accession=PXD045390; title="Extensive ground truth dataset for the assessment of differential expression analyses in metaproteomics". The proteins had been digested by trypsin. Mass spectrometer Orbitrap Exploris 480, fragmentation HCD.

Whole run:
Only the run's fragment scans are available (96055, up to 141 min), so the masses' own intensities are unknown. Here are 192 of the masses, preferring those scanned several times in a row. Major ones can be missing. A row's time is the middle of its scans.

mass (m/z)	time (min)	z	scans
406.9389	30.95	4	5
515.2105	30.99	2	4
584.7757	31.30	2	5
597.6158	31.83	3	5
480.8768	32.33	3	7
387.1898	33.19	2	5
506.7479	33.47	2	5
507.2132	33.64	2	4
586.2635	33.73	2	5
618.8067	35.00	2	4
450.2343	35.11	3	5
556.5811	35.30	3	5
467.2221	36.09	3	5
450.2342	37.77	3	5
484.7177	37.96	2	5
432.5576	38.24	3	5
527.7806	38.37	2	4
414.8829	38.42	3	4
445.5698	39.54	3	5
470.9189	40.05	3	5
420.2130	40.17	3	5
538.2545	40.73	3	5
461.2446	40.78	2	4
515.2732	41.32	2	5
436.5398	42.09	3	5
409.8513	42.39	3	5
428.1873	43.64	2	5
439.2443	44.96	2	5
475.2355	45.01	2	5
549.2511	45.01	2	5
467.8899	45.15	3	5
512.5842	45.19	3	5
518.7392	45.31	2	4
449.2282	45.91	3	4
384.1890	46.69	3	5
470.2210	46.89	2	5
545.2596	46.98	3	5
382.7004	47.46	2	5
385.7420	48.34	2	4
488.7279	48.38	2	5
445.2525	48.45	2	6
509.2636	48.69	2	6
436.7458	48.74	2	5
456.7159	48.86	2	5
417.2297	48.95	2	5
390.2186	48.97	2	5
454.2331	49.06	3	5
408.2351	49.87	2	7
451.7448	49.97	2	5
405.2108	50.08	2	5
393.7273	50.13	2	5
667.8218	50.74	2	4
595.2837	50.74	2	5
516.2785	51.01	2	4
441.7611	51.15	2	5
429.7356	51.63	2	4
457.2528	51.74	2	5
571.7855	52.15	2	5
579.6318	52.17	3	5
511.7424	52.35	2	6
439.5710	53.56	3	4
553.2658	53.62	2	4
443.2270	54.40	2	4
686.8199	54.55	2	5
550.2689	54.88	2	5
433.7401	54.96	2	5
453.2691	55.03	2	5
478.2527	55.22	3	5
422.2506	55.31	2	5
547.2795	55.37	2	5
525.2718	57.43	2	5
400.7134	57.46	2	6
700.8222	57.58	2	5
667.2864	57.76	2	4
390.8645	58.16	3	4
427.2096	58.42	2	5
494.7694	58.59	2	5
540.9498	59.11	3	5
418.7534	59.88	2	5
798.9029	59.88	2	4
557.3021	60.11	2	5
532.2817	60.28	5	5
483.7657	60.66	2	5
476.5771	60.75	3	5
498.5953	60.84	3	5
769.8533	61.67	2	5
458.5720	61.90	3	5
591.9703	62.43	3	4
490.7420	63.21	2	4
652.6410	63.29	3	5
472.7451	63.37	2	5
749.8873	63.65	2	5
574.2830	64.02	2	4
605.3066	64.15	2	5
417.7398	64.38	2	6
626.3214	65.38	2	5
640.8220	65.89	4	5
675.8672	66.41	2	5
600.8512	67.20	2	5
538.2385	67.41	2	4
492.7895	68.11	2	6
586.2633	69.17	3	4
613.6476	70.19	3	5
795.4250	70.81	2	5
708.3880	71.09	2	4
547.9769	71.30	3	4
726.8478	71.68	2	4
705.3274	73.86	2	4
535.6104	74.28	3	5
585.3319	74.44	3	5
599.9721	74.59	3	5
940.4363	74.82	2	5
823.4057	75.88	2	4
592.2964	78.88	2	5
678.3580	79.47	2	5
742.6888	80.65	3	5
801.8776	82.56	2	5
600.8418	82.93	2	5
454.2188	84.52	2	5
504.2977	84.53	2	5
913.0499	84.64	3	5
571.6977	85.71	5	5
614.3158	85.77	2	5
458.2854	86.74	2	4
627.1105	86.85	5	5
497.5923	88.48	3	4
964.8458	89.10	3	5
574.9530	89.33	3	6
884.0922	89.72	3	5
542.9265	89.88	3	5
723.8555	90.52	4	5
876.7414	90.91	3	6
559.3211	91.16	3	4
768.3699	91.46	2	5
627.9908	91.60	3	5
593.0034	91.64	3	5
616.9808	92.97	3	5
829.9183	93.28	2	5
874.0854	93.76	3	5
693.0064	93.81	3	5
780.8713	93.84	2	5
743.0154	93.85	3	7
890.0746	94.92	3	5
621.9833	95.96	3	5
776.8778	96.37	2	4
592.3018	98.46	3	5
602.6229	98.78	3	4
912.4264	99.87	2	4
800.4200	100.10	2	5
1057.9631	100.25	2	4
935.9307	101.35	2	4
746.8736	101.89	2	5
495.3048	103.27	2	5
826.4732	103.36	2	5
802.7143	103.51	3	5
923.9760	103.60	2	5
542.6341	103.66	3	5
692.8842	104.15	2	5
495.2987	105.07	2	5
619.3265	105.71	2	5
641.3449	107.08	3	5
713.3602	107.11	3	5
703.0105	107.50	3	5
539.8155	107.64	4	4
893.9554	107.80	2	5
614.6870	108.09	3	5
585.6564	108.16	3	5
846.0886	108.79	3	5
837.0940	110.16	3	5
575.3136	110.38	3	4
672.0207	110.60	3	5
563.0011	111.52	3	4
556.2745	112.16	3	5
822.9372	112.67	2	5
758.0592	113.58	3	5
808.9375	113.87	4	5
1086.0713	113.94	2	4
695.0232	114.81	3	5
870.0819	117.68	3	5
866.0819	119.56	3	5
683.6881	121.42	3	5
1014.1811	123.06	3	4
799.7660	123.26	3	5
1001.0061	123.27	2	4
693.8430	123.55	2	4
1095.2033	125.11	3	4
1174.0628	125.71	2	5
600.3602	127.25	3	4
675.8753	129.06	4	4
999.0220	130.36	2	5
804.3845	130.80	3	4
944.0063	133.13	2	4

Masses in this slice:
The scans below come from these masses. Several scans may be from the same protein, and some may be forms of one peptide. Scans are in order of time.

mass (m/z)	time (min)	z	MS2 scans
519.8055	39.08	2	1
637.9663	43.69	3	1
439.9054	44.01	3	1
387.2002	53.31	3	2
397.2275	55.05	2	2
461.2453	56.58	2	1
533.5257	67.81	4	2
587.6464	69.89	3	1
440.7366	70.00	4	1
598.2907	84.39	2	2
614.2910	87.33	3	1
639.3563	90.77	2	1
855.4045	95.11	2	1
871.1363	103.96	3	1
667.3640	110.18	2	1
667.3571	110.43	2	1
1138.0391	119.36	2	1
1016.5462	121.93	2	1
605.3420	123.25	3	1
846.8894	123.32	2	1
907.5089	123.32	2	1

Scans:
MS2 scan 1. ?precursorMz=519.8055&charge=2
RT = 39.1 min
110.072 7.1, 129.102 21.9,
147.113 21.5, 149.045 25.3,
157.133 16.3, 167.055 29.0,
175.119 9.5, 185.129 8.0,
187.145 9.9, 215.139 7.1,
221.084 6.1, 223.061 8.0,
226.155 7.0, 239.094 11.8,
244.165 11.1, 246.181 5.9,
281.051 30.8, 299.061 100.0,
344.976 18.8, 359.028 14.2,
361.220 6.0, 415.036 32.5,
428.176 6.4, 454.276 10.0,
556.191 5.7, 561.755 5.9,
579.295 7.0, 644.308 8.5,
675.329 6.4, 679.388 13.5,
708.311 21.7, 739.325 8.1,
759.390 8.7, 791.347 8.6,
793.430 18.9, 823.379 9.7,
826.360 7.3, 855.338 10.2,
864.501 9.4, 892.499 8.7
Fragment ions: y1-H2O (129.102), y1 (147.113), y2 (246.181), b4 (454.276), b6 (679.388), b7 (793.430), y8-H2O (864.501), b8 (892.499)
Interpretation: RPSLPQNVK
Est. probability: 99%
Other candidates: -
Source protein: SMODS-associated and fused to various effectors domain-containing protein (RL1944, Q1MHX3, Rhizobium johnstonii)

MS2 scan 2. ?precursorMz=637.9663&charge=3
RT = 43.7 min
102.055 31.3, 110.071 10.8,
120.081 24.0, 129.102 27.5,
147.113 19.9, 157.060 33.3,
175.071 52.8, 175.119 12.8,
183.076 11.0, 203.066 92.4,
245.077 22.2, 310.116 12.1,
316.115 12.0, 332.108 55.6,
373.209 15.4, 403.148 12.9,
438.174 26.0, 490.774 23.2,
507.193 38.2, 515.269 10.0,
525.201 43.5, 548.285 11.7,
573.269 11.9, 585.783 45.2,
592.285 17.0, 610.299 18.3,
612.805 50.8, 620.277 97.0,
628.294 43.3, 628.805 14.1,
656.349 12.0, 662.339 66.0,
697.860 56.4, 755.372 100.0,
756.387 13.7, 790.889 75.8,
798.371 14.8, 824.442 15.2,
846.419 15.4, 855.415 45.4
Fragment ions: imm. E (102.055), a2 (175.071), y1 (175.119), b2 (203.066), internal DE (245.077), internal DEA (316.115), b3 (332.108), b4 (403.148), y9^2+ (490.774), y10^2+ (548.285), y11^2+ (612.805), y6 (656.349), y12^2+ (662.339), y13^2+ (697.860), y14^2+ (755.372), y15^2+ (790.889), y8 (824.442), y16-H2O^2+ (846.419), y16^2+ (855.415)
Interpretation: SDEADAVEDRPAPQANAR
Est. probability: 99%
Other candidates: -
Source protein: SMODS-associated and fused to various effectors domain-containing protein (RL1944, Q1MHX3, Rhizobium johnstonii)

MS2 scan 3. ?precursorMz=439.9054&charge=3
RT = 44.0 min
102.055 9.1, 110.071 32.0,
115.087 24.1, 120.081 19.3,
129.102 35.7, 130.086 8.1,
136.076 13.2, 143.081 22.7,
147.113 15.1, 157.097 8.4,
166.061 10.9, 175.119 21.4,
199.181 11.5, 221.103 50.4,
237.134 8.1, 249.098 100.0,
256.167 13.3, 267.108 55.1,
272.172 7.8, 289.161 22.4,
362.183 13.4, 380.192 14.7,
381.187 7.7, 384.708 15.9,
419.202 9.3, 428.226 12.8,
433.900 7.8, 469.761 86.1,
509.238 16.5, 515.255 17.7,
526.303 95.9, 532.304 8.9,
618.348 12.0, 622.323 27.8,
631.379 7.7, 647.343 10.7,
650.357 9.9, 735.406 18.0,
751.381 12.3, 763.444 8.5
Fragment ions: a1 (102.055), imm. H (110.071), y1 (175.119), b2-H2O (249.098), b2 (267.108), y2 (289.161), b3-H2O (362.183), b3 (380.192), y6^2+ (384.708), b4-H2O (419.202), precursor-H2O^3+ (433.900), y8^2+ (469.761), y4 (515.255), y9^2+ (526.303), b6 (647.343), y6-NH3 (751.381)
Interpretation: EHLGLPRPENR
Est. probability: 99%
Other candidates: -
Source protein: Nitrilotriacetate monooxygenase (pRL90242, Q1M8I8, Rhizobium johnstonii)
Probable second peptide in the scan: AALLQM(ox)SK (2+), giving b2 (143.081), y1 (147.113), b3 (256.167), y4 (509.238), y5 (622.323), y6 (735.406)

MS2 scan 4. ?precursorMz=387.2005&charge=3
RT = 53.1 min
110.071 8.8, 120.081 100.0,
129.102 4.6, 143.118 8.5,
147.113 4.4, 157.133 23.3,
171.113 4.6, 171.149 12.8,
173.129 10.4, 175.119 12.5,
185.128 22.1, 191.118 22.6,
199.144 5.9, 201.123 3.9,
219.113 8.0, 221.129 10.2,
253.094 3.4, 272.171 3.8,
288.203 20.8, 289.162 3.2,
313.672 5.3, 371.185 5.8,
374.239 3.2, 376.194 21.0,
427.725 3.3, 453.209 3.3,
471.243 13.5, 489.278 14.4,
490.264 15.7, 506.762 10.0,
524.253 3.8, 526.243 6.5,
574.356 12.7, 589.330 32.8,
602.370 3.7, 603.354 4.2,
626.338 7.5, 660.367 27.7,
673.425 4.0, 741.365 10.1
Fragment ions: imm. H (110.071), imm. F (120.081), internal SL-CO (173.129), y1 (175.119), a2 (191.118), internal SL (201.123), b2 (219.113), internal DH (253.094), y3 (289.162), y6^2+ (313.672), y7^2+ (371.185), y4 (376.194), y8^2+ (427.725), internal SLDH (453.209), y9^2+ (471.243), y5 (489.278), y10^2+ (506.762), y6 (626.338), y7 (741.365)
Interpretation: FASLDHISGGR
Est. probability: 99%
Other candidates: -
Source protein: Nitrilotriacetate monooxygenase (pRL90242, Q1M8I8, Rhizobium johnstonii)

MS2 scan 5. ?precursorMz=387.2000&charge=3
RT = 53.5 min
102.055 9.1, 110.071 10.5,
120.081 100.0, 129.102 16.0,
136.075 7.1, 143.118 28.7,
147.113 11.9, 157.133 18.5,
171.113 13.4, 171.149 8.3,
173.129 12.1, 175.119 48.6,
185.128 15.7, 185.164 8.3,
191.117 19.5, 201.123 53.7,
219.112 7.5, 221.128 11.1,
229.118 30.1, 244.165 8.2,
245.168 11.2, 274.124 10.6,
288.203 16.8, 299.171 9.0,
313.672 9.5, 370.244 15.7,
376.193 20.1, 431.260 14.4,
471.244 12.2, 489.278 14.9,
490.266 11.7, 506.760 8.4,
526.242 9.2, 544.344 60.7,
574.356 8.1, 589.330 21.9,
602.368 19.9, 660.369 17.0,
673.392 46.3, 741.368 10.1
Same precursor as scan 4 and at about the same time. Shared peaks include that scan's b2, y1, y4, y5, y6^2+, y7, y9^2+ and y10^2+.
Fragment ions: imm. H (110.071), imm. F (120.081), y1 (175.119), a2 (191.117), b2 (219.112), y6^2+ (313.672), y4 (376.193), y9^2+ (471.244), y5 (489.278), y10^2+ (506.760), y7 (741.368)
Interpretation: FASLDHISGGR
Est. probability: 99%
Other candidates: -
Source protein: Nitrilotriacetate monooxygenase (pRL90242, Q1M8I8, Rhizobium johnstonii)

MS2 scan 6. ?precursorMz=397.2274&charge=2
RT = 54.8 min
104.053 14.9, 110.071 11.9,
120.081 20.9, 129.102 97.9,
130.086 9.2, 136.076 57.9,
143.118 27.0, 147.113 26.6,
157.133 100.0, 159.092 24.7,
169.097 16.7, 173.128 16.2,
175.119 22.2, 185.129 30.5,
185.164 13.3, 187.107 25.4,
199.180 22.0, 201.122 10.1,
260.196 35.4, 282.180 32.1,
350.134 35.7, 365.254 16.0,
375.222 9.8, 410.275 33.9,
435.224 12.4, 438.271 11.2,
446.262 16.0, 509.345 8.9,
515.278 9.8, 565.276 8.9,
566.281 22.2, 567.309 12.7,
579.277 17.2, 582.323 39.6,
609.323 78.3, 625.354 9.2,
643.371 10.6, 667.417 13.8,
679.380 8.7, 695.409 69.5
Fragment ions: y1-H2O (129.102), y1-NH3 (130.086), imm. Y (136.076), y1 (147.113), a2 (157.133), b2 (185.129), y2 (260.196), internal YAD (350.134), y3 (375.222), y4 (446.262), y5 (609.323)
Interpretation: ALYADIK
Est. probability: 90%
Other candidates: -
Source protein: Nitrilotriacetate monooxygenase (pRL90242, Q1M8I8, Rhizobium johnstonii)

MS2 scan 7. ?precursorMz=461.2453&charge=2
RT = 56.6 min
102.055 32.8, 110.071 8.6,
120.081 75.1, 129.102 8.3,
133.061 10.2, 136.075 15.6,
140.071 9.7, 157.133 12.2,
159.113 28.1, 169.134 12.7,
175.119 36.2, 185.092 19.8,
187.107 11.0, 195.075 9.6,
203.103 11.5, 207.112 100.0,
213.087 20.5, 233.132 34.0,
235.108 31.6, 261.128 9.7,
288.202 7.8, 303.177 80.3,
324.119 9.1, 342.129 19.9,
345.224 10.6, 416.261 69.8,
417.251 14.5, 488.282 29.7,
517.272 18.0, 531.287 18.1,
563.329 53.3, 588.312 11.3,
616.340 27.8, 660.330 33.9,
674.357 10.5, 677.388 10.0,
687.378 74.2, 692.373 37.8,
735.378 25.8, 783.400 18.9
Fragment ions: imm. E (102.055), imm. F (120.081), y1 (175.119), a2 (207.112), b2 (235.108), y4 (488.282), y5 (616.340), y6 (687.378)
Interpretation: SFAQALER
Est. probability: 90%
Other candidates: -
Source protein: Nitrilotriacetate monooxygenase (pRL90242, Q1M8I8, Rhizobium johnstonii)
Probable second peptide in the scan: ETEFLGAR (2+), giving y3 (303.177), y4 (416.261), y5 (563.329), y6 (692.373)

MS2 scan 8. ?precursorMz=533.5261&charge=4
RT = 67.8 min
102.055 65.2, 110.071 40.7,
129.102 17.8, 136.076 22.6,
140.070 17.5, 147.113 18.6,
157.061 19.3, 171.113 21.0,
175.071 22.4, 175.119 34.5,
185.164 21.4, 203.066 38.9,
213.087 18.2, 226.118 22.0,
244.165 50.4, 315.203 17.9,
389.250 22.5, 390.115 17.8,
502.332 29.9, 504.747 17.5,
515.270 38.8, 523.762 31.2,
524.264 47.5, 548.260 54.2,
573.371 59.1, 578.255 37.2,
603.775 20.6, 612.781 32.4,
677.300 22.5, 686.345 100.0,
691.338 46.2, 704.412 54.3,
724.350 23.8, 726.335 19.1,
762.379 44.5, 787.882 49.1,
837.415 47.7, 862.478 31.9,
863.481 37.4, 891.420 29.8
Fragment ions: imm. E (102.055), imm. H (110.071), b2 (171.113), y1 (175.119), y13^2+ (787.882), y14^2+ (837.415)
Interpretation: IGSSIVSLTC(cam)LKDHEQTSR
Est. probability: 60%
Other candidates: -
Source protein: Uncharacterized protein (E0H31_22775, A0A8G2IV30, Rhizobium leguminosarum), if the peptide is right
Probable second peptide in the scan: SDGTMALITR (2+), giving b2 (203.066), y3 (389.250), y4 (502.332), y5 (573.371), y6 (704.412), y8 (862.478)

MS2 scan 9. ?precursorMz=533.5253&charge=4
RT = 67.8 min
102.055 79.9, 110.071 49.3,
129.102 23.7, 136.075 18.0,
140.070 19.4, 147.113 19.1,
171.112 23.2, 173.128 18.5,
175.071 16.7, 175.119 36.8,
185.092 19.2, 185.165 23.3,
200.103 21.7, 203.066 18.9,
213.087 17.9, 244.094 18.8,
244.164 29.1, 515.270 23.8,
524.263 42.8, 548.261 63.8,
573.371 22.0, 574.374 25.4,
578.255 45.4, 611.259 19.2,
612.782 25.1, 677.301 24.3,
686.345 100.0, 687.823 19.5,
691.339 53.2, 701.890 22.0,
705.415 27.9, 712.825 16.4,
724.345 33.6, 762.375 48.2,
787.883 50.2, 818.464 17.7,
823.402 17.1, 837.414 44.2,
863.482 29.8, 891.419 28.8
Fragment ions: imm. E (102.055), imm. H (110.071), b2 (171.112), y1 (175.119), y11^2+ (687.823), y13^2+ (787.883), y14^2+ (837.414)
Interpretation: IGSSIVSLTC(cam)LKDHEQTSR
Est. probability: 90%
Other candidates: -
Source protein: Uncharacterized protein (E0H31_22775, A0A8G2IV30, Rhizobium leguminosarum)

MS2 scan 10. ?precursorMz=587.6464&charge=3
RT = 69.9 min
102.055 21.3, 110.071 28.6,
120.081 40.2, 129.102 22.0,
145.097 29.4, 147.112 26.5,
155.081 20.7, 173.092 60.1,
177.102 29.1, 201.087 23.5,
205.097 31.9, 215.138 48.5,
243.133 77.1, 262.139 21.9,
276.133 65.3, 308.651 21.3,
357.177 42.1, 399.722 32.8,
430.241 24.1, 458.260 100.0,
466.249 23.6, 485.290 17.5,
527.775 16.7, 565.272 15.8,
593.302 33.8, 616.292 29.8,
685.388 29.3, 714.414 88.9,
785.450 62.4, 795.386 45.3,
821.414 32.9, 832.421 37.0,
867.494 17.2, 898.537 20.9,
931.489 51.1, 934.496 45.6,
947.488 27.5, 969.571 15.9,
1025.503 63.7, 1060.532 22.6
Fragment ions: imm. H (110.071), b6^2+ (308.651), b7^2+ (357.177), y4 (430.241), b10^2+ (527.775), y5 (593.302), b6 (616.292), y7 (821.414), y8 (934.496)
Interpretation: AVHGHNPILDLYGTPR with an M+1 precursor
Est. probability: 90%
Other candidates: -
Source protein: Uncharacterized protein (E0H31_22775, A0A8G2IV30, Rhizobium leguminosarum)

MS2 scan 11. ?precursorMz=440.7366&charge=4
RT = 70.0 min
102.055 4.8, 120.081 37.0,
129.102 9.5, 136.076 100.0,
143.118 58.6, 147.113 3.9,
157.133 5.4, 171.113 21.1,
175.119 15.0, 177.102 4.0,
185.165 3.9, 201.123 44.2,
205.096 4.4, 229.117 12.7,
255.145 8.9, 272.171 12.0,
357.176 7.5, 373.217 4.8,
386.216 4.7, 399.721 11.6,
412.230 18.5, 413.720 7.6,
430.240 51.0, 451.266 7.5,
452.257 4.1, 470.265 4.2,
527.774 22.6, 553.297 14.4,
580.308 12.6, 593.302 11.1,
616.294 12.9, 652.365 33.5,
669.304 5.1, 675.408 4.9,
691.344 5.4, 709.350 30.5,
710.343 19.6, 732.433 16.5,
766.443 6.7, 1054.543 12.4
Fragment ions: imm. Y (136.076), a2 (143.118), b2 (171.113), y1 (175.119), internal LD-CO (201.123), internal LD (229.117), y2-NH3 (255.145), y2 (272.171), b7^2+ (357.176), y3 (373.217), y4-H2O (412.230), b8^2+ (413.720), y4 (430.240), b9^2+ (470.265), b10^2+ (527.774), y5 (593.302), b6 (616.294), b10 (1054.543)
Interpretation: AVHGHNPILDLYGTPR
Est. probability: 99%
Other candidates: -
Source protein: Uncharacterized protein (E0H31_22775, A0A8G2IV30, Rhizobium leguminosarum)

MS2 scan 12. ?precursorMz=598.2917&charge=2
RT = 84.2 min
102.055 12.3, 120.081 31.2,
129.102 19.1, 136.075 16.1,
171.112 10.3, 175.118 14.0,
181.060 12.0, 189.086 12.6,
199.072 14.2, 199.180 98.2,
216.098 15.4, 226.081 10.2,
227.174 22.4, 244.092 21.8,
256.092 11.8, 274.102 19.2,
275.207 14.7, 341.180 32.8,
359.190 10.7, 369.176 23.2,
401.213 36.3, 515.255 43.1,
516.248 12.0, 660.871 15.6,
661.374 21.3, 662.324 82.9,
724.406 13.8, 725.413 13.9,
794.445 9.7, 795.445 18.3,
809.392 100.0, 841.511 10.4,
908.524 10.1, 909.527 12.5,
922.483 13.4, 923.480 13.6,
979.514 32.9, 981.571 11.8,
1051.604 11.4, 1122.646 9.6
Fragment ions: a1 (102.055), imm. F (120.081), internal GL (171.112), y1 (175.118), a2 (189.086), b2-H2O (199.072), b3-H2O (256.092), b3 (274.102), b4-H2O (369.176), y3 (401.213), y4 (515.255), b5-H2O (516.248), y5 (662.324), y6 (809.392), y7 (922.483), y7 13C (923.480)
Interpretation: ESGLFFNPER
Est. probability: 99%
Other candidates: -
Source protein: Nitrilotriacetate monooxygenase (pRL90242, Q1M8I8, Rhizobium johnstonii)

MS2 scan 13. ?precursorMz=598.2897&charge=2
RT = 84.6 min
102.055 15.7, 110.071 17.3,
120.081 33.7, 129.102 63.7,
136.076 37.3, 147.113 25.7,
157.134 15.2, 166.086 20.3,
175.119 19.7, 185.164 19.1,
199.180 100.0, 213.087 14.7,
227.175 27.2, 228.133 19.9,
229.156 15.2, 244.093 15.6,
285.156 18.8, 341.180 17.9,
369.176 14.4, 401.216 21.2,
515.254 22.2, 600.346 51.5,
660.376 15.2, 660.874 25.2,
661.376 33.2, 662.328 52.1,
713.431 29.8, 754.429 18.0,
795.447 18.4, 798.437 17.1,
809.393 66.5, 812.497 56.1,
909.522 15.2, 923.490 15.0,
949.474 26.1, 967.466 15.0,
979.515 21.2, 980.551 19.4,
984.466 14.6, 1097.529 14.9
The same precursor as scan 12 and at about the same time. Recurring here: that scan's y1, y3, y4, y5 and y6.
Fragment ions: a1 (102.055), imm. F (120.081), y1 (175.119), b4-H2O (369.176), y3 (401.216), y4 (515.254), y5 (662.328), y6 (809.393), y8 (979.515)
Interpretation: ESGLFFNPER
Est. probability: 99%
Other candidates: -
Source protein: Nitrilotriacetate monooxygenase (pRL90242, Q1M8I8, Rhizobium johnstonii)
Probable second peptide in the scan: LNGVVLPTGGIR (2+), giving b2 (228.133), b3 (285.156), y6 (600.346), y7 (713.431), y8 (812.497)

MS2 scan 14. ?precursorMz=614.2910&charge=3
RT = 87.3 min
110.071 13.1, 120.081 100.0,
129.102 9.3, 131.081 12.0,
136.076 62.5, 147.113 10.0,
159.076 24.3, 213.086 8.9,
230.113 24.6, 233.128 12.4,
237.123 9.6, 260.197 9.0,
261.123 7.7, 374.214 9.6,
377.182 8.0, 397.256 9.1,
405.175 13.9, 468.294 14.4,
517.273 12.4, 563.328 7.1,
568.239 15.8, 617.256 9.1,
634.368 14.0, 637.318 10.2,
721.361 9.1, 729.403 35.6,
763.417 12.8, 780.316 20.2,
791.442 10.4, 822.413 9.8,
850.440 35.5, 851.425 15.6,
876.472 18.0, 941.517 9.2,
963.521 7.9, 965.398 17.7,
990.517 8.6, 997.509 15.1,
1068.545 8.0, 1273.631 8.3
Fragment ions: imm. H (110.071), imm. F (120.081), y1-H2O (129.102), imm. Y (136.076), y1 (147.113), internal PD (213.086), a2 (233.128), y2 (260.197), b2 (261.123), y3 (397.256), b4 (405.175), y4 (468.294), b5 (568.239), internal PGSYPD (617.256), y11^2+ (637.318), y6 (729.403), b7 (780.316), y7 (876.472), b9 (965.398), y8 (990.517), y11 (1273.631)
Interpretation: YPGSYPDANFNFAHLK
Est. probability: 99%
Other candidates: -
Source protein: Nitrilotriacetate monooxygenase (pRL90242, Q1M8I8, Rhizobium johnstonii)
Probable second peptide in the scan: SAAFSEFLAQR (2+), giving b2 (159.076), b3 (230.113), y3 (374.214), b4 (377.182), y5 (634.368), y7 (850.440), y8 (997.509), y9 (1068.545)

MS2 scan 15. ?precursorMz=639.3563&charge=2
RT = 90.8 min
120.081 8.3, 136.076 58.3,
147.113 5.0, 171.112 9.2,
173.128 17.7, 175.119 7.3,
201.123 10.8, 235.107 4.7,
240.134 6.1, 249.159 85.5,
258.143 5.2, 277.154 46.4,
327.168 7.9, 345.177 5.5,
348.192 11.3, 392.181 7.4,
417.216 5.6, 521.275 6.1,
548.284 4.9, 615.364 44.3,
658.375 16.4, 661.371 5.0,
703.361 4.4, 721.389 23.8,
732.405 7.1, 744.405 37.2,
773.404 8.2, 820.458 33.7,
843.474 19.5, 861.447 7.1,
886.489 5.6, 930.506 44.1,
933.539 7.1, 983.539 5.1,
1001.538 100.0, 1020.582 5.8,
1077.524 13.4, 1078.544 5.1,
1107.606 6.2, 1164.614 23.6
Fragment ions: y1 (147.113), b2 (171.112), b3-H2O (240.134), b3 (258.143), b4-H2O (327.168), b4 (345.177), y4 (521.275), y6 (721.389), y7 (820.458), y8 (933.539), y9 (1020.582), y10 (1107.606)
Interpretation: IGSSIVSLTC(cam)LK
Est. probability: 90%
Other candidates: -
Source protein: Uncharacterized protein (E0H31_22775, A0A8G2IV30, Rhizobium leguminosarum)
Probable second peptide in the scan: LYASVEPMVLR (2+), giving y1 (175.119), b2 (277.154), b3 (348.192), y5 (615.364), y6 (744.405), y7 (843.474), y8 (930.506), y9 (1001.538)

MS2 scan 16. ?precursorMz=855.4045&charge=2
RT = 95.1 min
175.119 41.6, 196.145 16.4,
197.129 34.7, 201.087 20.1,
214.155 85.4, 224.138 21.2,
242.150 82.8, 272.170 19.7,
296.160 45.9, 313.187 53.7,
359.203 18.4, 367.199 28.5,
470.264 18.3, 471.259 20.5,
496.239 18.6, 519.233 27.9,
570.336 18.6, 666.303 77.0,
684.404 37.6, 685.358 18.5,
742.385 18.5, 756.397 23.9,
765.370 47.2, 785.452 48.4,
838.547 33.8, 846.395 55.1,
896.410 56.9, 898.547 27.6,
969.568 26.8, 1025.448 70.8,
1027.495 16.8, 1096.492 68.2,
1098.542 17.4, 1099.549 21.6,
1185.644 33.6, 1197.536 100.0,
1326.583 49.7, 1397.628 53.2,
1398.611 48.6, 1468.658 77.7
Fragment ions: y1 (175.119), internal AE (201.087), a2 (214.155), b2-H2O (224.138), b2 (242.150), y2 (272.170), b3-NH3 (296.160), b3 (313.187), y3 (359.203), b4-NH3 (367.199), b5-NH3 (496.239), y4 (519.233), y5 (666.303), b7 (685.358), y6 (765.370), precursor-H2O^2+ (846.395), y7 (896.410), y8 (1025.448), y9 (1096.492), y10 (1197.536), y11 (1326.583), y12 (1397.628), y13 (1468.658)
Interpretation: QLAAETAEMVFC(cam)SPR
Est. probability: 99%
Other candidates: -
Source protein: Nitrilotriacetate monooxygenase (pRL90242, Q1M8I8, Rhizobium johnstonii)

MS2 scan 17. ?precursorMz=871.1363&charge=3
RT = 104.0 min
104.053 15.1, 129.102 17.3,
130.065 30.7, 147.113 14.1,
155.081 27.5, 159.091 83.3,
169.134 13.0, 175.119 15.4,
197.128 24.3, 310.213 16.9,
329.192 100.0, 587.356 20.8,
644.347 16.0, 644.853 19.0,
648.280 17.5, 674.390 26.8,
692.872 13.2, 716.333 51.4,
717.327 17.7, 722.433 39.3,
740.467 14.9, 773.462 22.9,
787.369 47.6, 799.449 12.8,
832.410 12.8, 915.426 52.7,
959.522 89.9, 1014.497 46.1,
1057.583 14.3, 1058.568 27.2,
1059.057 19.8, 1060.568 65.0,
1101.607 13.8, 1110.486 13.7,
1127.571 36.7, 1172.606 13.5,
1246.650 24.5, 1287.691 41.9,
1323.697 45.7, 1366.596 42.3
Fragment ions: b2 (155.081), imm. W (159.091), internal PV-CO (169.134), y1 (175.119), internal PV (197.128), internal PVI (310.213), y3 (329.192), b12^2+ (644.347), b12^2+ 13C (644.853), b13^2+ (692.872), y7 (716.333), b7 (722.433), y8 (787.369), y9 (915.426), y10 (1014.497), y20^2+ (1058.568), b11 (1101.607), y11 (1127.571), b12 (1287.691), y13 (1323.697)
Interpretation: GPLNIARPPQGWPVIVQAGQSDPGR with an M+1 precursor
Est. probability: 99%
Other candidates: -
Source protein: Nitrilotriacetate monooxygenase (pRL90242, Q1M8I8, Rhizobium johnstonii)

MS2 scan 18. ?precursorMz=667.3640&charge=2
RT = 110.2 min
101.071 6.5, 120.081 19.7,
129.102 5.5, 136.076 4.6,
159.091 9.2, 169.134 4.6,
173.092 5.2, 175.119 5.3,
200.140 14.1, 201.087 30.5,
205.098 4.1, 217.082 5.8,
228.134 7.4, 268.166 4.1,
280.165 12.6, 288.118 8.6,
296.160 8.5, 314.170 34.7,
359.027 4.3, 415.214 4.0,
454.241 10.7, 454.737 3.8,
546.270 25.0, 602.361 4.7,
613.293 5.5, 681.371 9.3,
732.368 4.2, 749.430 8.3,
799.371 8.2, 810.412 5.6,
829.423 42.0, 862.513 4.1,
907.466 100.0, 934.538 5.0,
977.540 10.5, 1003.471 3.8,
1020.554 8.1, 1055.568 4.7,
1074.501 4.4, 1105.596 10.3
Fragment ions: imm. F (120.081), imm. Y (136.076), a2 (173.092), y1 (175.119), b2 (201.087), b3-H2O (296.160), b3 (314.170), y7^2+ (454.241), y5 (681.371), y6 (810.412), y7 (907.466), y8 (1020.554)
Interpretation: EALLPEFYPVR
Est. probability: 99%
Other candidates: -
Source protein: SMODS-associated and fused to various effectors domain-containing protein (RL1944, Q1MHX3, Rhizobium johnstonii)
Probable second peptide in the scan: VQGDAAAWFGAVPSVPAAC(cam)K (3+), giving b2 (228.134), y5 (546.270), b7 (613.293), y7 (732.368), b8 (799.371), y8 (829.423), b11 (1074.501)

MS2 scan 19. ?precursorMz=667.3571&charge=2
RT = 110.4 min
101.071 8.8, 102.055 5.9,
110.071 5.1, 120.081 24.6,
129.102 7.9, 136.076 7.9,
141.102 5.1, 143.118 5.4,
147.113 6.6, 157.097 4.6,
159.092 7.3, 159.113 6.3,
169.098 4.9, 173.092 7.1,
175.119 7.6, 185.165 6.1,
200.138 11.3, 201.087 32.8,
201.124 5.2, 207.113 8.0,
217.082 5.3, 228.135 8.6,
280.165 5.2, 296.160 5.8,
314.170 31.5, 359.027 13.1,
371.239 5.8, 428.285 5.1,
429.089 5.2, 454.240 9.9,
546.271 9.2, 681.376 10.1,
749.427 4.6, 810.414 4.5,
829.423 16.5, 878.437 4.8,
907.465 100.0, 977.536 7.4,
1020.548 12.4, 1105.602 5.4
The same precursor as scan 18 and at about the same time. Shared peaks include scan 18's b2, b3, y1, y5, y6, y7, y7^2+ and y8.
Fragment ions: a1 (102.055), imm. F (120.081), imm. Y (136.076), a2 (173.092), y1 (175.119), b2 (201.087), b3-H2O (296.160), b3 (314.170), y3 (371.239), y7^2+ (454.240), y5 (681.376), y6 (810.414), y7 (907.465), y8 (1020.548)
Interpretation: EALLPEFYPVR
Est. probability: 90%
Other candidates: -
Source protein: SMODS-associated and fused to various effectors domain-containing protein (RL1944, Q1MHX3, Rhizobium johnstonii)

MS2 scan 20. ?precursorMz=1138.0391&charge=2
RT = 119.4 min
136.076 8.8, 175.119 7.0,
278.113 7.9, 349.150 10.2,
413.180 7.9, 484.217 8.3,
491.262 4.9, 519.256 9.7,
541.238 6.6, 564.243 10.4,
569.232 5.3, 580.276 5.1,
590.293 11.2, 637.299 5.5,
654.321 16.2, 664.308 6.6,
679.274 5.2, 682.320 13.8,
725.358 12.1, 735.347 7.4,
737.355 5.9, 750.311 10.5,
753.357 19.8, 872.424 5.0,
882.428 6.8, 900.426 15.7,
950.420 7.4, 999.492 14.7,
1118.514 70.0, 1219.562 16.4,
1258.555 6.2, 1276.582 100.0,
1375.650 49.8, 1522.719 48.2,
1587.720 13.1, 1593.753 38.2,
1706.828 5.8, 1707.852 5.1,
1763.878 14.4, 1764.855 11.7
Fragment ions: imm. Y (136.076), y1 (175.119), b3 (278.113), internal GGYA (349.150), a6 (541.238), y4 (564.243), b6 (569.232), a7 (654.321), b7-H2O (664.308), y5 (679.274), b7 (682.320), a8 (725.358), b8-H2O (735.347), y6 (750.311), b8 (753.357), a9 (872.424), y17^2+ (882.428), b9 (900.426), y8 (950.420), b10 (999.492), y10 (1118.514), y11 (1219.562), y12 (1276.582), y13 (1375.650), y14 (1522.719), y15 (1593.753), y16 (1706.828), y17 (1763.878)
Interpretation: YGGYAGLAFVGTPASIADEMER
Est. probability: 98%
Other candidates: -
Source protein: Nitrilotriacetate monooxygenase (pRL90242, Q1M8I8, Rhizobium johnstonii)

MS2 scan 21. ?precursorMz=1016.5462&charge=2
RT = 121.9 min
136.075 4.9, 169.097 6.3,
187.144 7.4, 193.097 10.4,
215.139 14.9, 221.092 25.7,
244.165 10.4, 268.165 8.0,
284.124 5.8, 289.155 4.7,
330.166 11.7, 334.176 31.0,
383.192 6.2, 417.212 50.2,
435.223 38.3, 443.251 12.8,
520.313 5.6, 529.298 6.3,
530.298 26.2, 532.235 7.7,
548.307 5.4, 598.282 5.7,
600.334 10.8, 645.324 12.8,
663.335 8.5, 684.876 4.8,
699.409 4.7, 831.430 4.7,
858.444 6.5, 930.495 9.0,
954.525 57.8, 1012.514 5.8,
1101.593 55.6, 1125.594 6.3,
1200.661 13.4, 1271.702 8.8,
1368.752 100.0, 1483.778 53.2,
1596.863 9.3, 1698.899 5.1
Fragment ions: no assignments
Interpretation: no reliable match

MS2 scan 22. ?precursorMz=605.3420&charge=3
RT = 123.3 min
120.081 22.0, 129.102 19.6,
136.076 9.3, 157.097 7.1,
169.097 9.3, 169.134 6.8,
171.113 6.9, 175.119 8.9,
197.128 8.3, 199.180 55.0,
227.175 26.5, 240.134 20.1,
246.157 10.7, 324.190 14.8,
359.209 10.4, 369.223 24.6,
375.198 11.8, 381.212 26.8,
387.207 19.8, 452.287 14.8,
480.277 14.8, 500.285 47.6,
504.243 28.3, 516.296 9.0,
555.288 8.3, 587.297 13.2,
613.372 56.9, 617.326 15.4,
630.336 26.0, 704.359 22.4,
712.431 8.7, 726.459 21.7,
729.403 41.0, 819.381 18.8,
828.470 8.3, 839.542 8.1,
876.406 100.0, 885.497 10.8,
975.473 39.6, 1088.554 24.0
Fragment ions: imm. F (120.081), internal VG-CO (129.102), internal VG (157.097), internal PA (169.097), y1 (175.119), a2 (199.180), b2 (227.175), internal PAA (240.134), y2 (246.157), y3 (375.198), internal PAAFI (500.285), y4 (504.243), b6 (613.372), y5 (617.326), y6 (704.359), b7 (726.459), y7 (819.381), b8 (839.542), y8 (876.406), y9 (975.473), y10 (1088.554)
Interpretation: ILPAAFIIVGDSIEEAR
Est. probability: 99%
Other candidates: -
Source protein: Nitrilotriacetate monooxygenase (pRL90242, Q1M8I8, Rhizobium johnstonii)

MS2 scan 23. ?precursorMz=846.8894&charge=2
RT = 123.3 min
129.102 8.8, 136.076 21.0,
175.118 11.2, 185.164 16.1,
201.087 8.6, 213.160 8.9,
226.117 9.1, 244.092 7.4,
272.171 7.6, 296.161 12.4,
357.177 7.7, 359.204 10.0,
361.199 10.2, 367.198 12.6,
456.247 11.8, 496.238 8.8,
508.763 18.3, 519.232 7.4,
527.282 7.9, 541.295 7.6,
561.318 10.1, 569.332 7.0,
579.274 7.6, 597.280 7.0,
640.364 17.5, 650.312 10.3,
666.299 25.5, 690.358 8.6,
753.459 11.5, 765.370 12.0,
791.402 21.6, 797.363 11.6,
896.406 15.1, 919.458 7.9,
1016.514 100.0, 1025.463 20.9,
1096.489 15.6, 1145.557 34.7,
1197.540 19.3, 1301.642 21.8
Compared with scan 16, this peptide measures about 17.03 Da lighter. Shared peaks include that scan's y3, y4, y5, y6, y7, y8, y9 and y10. Shifted by that mass: that scan's b3 to 296.161.
Fragment ions: y1 (175.118), y2 (272.171), b3 (296.161), y3 (359.204), b4 (367.198), b5 (496.238), y4 (519.232), b6-H2O (579.274), b6 (597.280), b7-H2O (650.312), y5 (666.299), y6 (765.370), b8 (797.363), y7 (896.406), y8 (1025.463), y9 (1096.489), y10 (1197.540)
Interpretation: (pyro)-QLAAETAEMVFC(cam)SPR
Est. probability: 99%
Other candidates: -
Source protein: Nitrilotriacetate monooxygenase (pRL90242, Q1M8I8, Rhizobium johnstonii)
Probable second peptide in the scan: VLDGAIALLDANAGVEPQTETVWR (3+), giving b2 (213.160), y2 (361.199), b5 (456.247), b7 (640.364), y5 (690.358), y6 (791.402), y7 (919.458), y8 (1016.514), y9 (1145.557), y11 (1301.642)

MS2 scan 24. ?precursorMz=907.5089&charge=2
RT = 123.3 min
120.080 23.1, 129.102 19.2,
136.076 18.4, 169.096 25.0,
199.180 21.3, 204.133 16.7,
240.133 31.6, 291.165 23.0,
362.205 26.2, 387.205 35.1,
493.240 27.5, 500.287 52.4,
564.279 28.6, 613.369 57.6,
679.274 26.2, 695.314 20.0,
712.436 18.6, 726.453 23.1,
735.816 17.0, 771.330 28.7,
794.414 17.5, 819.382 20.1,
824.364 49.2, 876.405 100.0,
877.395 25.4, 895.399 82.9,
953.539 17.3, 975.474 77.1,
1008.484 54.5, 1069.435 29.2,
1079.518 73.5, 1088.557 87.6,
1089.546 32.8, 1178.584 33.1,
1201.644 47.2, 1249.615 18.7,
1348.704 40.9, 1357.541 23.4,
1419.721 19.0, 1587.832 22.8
Same neutral mass as scan 22, in a different charge state and at about the same time. Recurring here: that scan's b6, b7, y7, y8, y9 and y10.
Fragment ions: imm. F (120.080), a2 (199.180), internal PAA (240.133), internal PAAFI (500.287), b6 (613.369), b7 (726.453), y15^2+ (794.414), y7 (819.382), y8 (876.405), y9 (975.474), y10 (1088.557), y11 (1201.644), y12 (1348.704), y15 (1587.832)
Interpretation: ILPAAFIIVGDSIEEAR
Est. probability: 99%
Other candidates: -
Source protein: Nitrilotriacetate monooxygenase (pRL90242, Q1M8I8, Rhizobium johnstonii)

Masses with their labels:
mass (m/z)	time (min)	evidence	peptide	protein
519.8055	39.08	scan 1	RPSLPQNVK	SMODS-associated and fused to various effectors domain-containing protein (Q1MHX3)
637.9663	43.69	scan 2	SDEADAVEDRPAPQANAR	SMODS-associated and fused to various effectors domain-containing protein (Q1MHX3)
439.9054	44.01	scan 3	EHLGLPRPENR	Nitrilotriacetate monooxygenase (Q1M8I8)
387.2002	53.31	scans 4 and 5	FASLDHISGGR	Nitrilotriacetate monooxygenase (Q1M8I8)
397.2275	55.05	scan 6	ALYADIK	Nitrilotriacetate monooxygenase (Q1M8I8)
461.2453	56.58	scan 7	SFAQALER	Nitrilotriacetate monooxygenase (Q1M8I8)
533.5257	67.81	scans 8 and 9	IGSSIVSLTC(cam)LKDHEQTSR	Uncharacterized protein (A0A8G2IV30)
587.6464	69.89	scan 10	AVHGHNPILDLYGTPR with an M+1 precursor	Uncharacterized protein (A0A8G2IV30)
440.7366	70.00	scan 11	AVHGHNPILDLYGTPR	Uncharacterized protein (A0A8G2IV30)
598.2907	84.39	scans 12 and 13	ESGLFFNPER	Nitrilotriacetate monooxygenase (Q1M8I8)
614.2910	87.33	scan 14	YPGSYPDANFNFAHLK	Nitrilotriacetate monooxygenase (Q1M8I8)
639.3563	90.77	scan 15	IGSSIVSLTC(cam)LK	Uncharacterized protein (A0A8G2IV30)
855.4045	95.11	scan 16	QLAAETAEMVFC(cam)SPR	Nitrilotriacetate monooxygenase (Q1M8I8)
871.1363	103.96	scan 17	GPLNIARPPQGWPVIVQAGQSDPGR with an M+1 precursor	Nitrilotriacetate monooxygenase (Q1M8I8)
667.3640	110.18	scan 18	EALLPEFYPVR	SMODS-associated and fused to various effectors domain-containing protein (Q1MHX3)
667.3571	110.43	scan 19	EALLPEFYPVR	SMODS-associated and fused to various effectors domain-containing protein (Q1MHX3)
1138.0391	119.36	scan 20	YGGYAGLAFVGTPASIADEMER	Nitrilotriacetate monooxygenase (Q1M8I8)
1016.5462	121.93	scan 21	unlabelled	-
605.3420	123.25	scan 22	ILPAAFIIVGDSIEEAR	Nitrilotriacetate monooxygenase (Q1M8I8)
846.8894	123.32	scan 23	(pyro)-QLAAETAEMVFC(cam)SPR	Nitrilotriacetate monooxygenase (Q1M8I8)
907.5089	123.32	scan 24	ILPAAFIIVGDSIEEAR	Nitrilotriacetate monooxygenase (Q1M8I8)

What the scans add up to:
- Scans 1, 2, 18 and 19: 3 peptides of SMODS-associated and fused to various effectors domain-containing protein (RL1944, Q1MHX3, Rhizobium johnstonii). These scans cover residues 2-19, 21-29 and 164-174 of its 397 residues.
- Scans 3, 4, 5, 6, 7, 12, 13, 14, 16, 17, 20, 22, 23 and 24: 10 peptides of Nitrilotriacetate monooxygenase (pRL90242, Q1M8I8, Rhizobium johnstonii). These scans cover residues 24-47, 114-124, 180-189, 204-243, 250-256, 271-287, 358-379 and 428-438 of its 444 residues.
- Scans 9, 10, 11 and 15: 3 peptides of Uncharacterized protein (E0H31_22775, A0A8G2IV30, Rhizobium leguminosarum). These scans cover residues 2-17 and 43-61 of its 61 residues. Scan 8 may belong here too.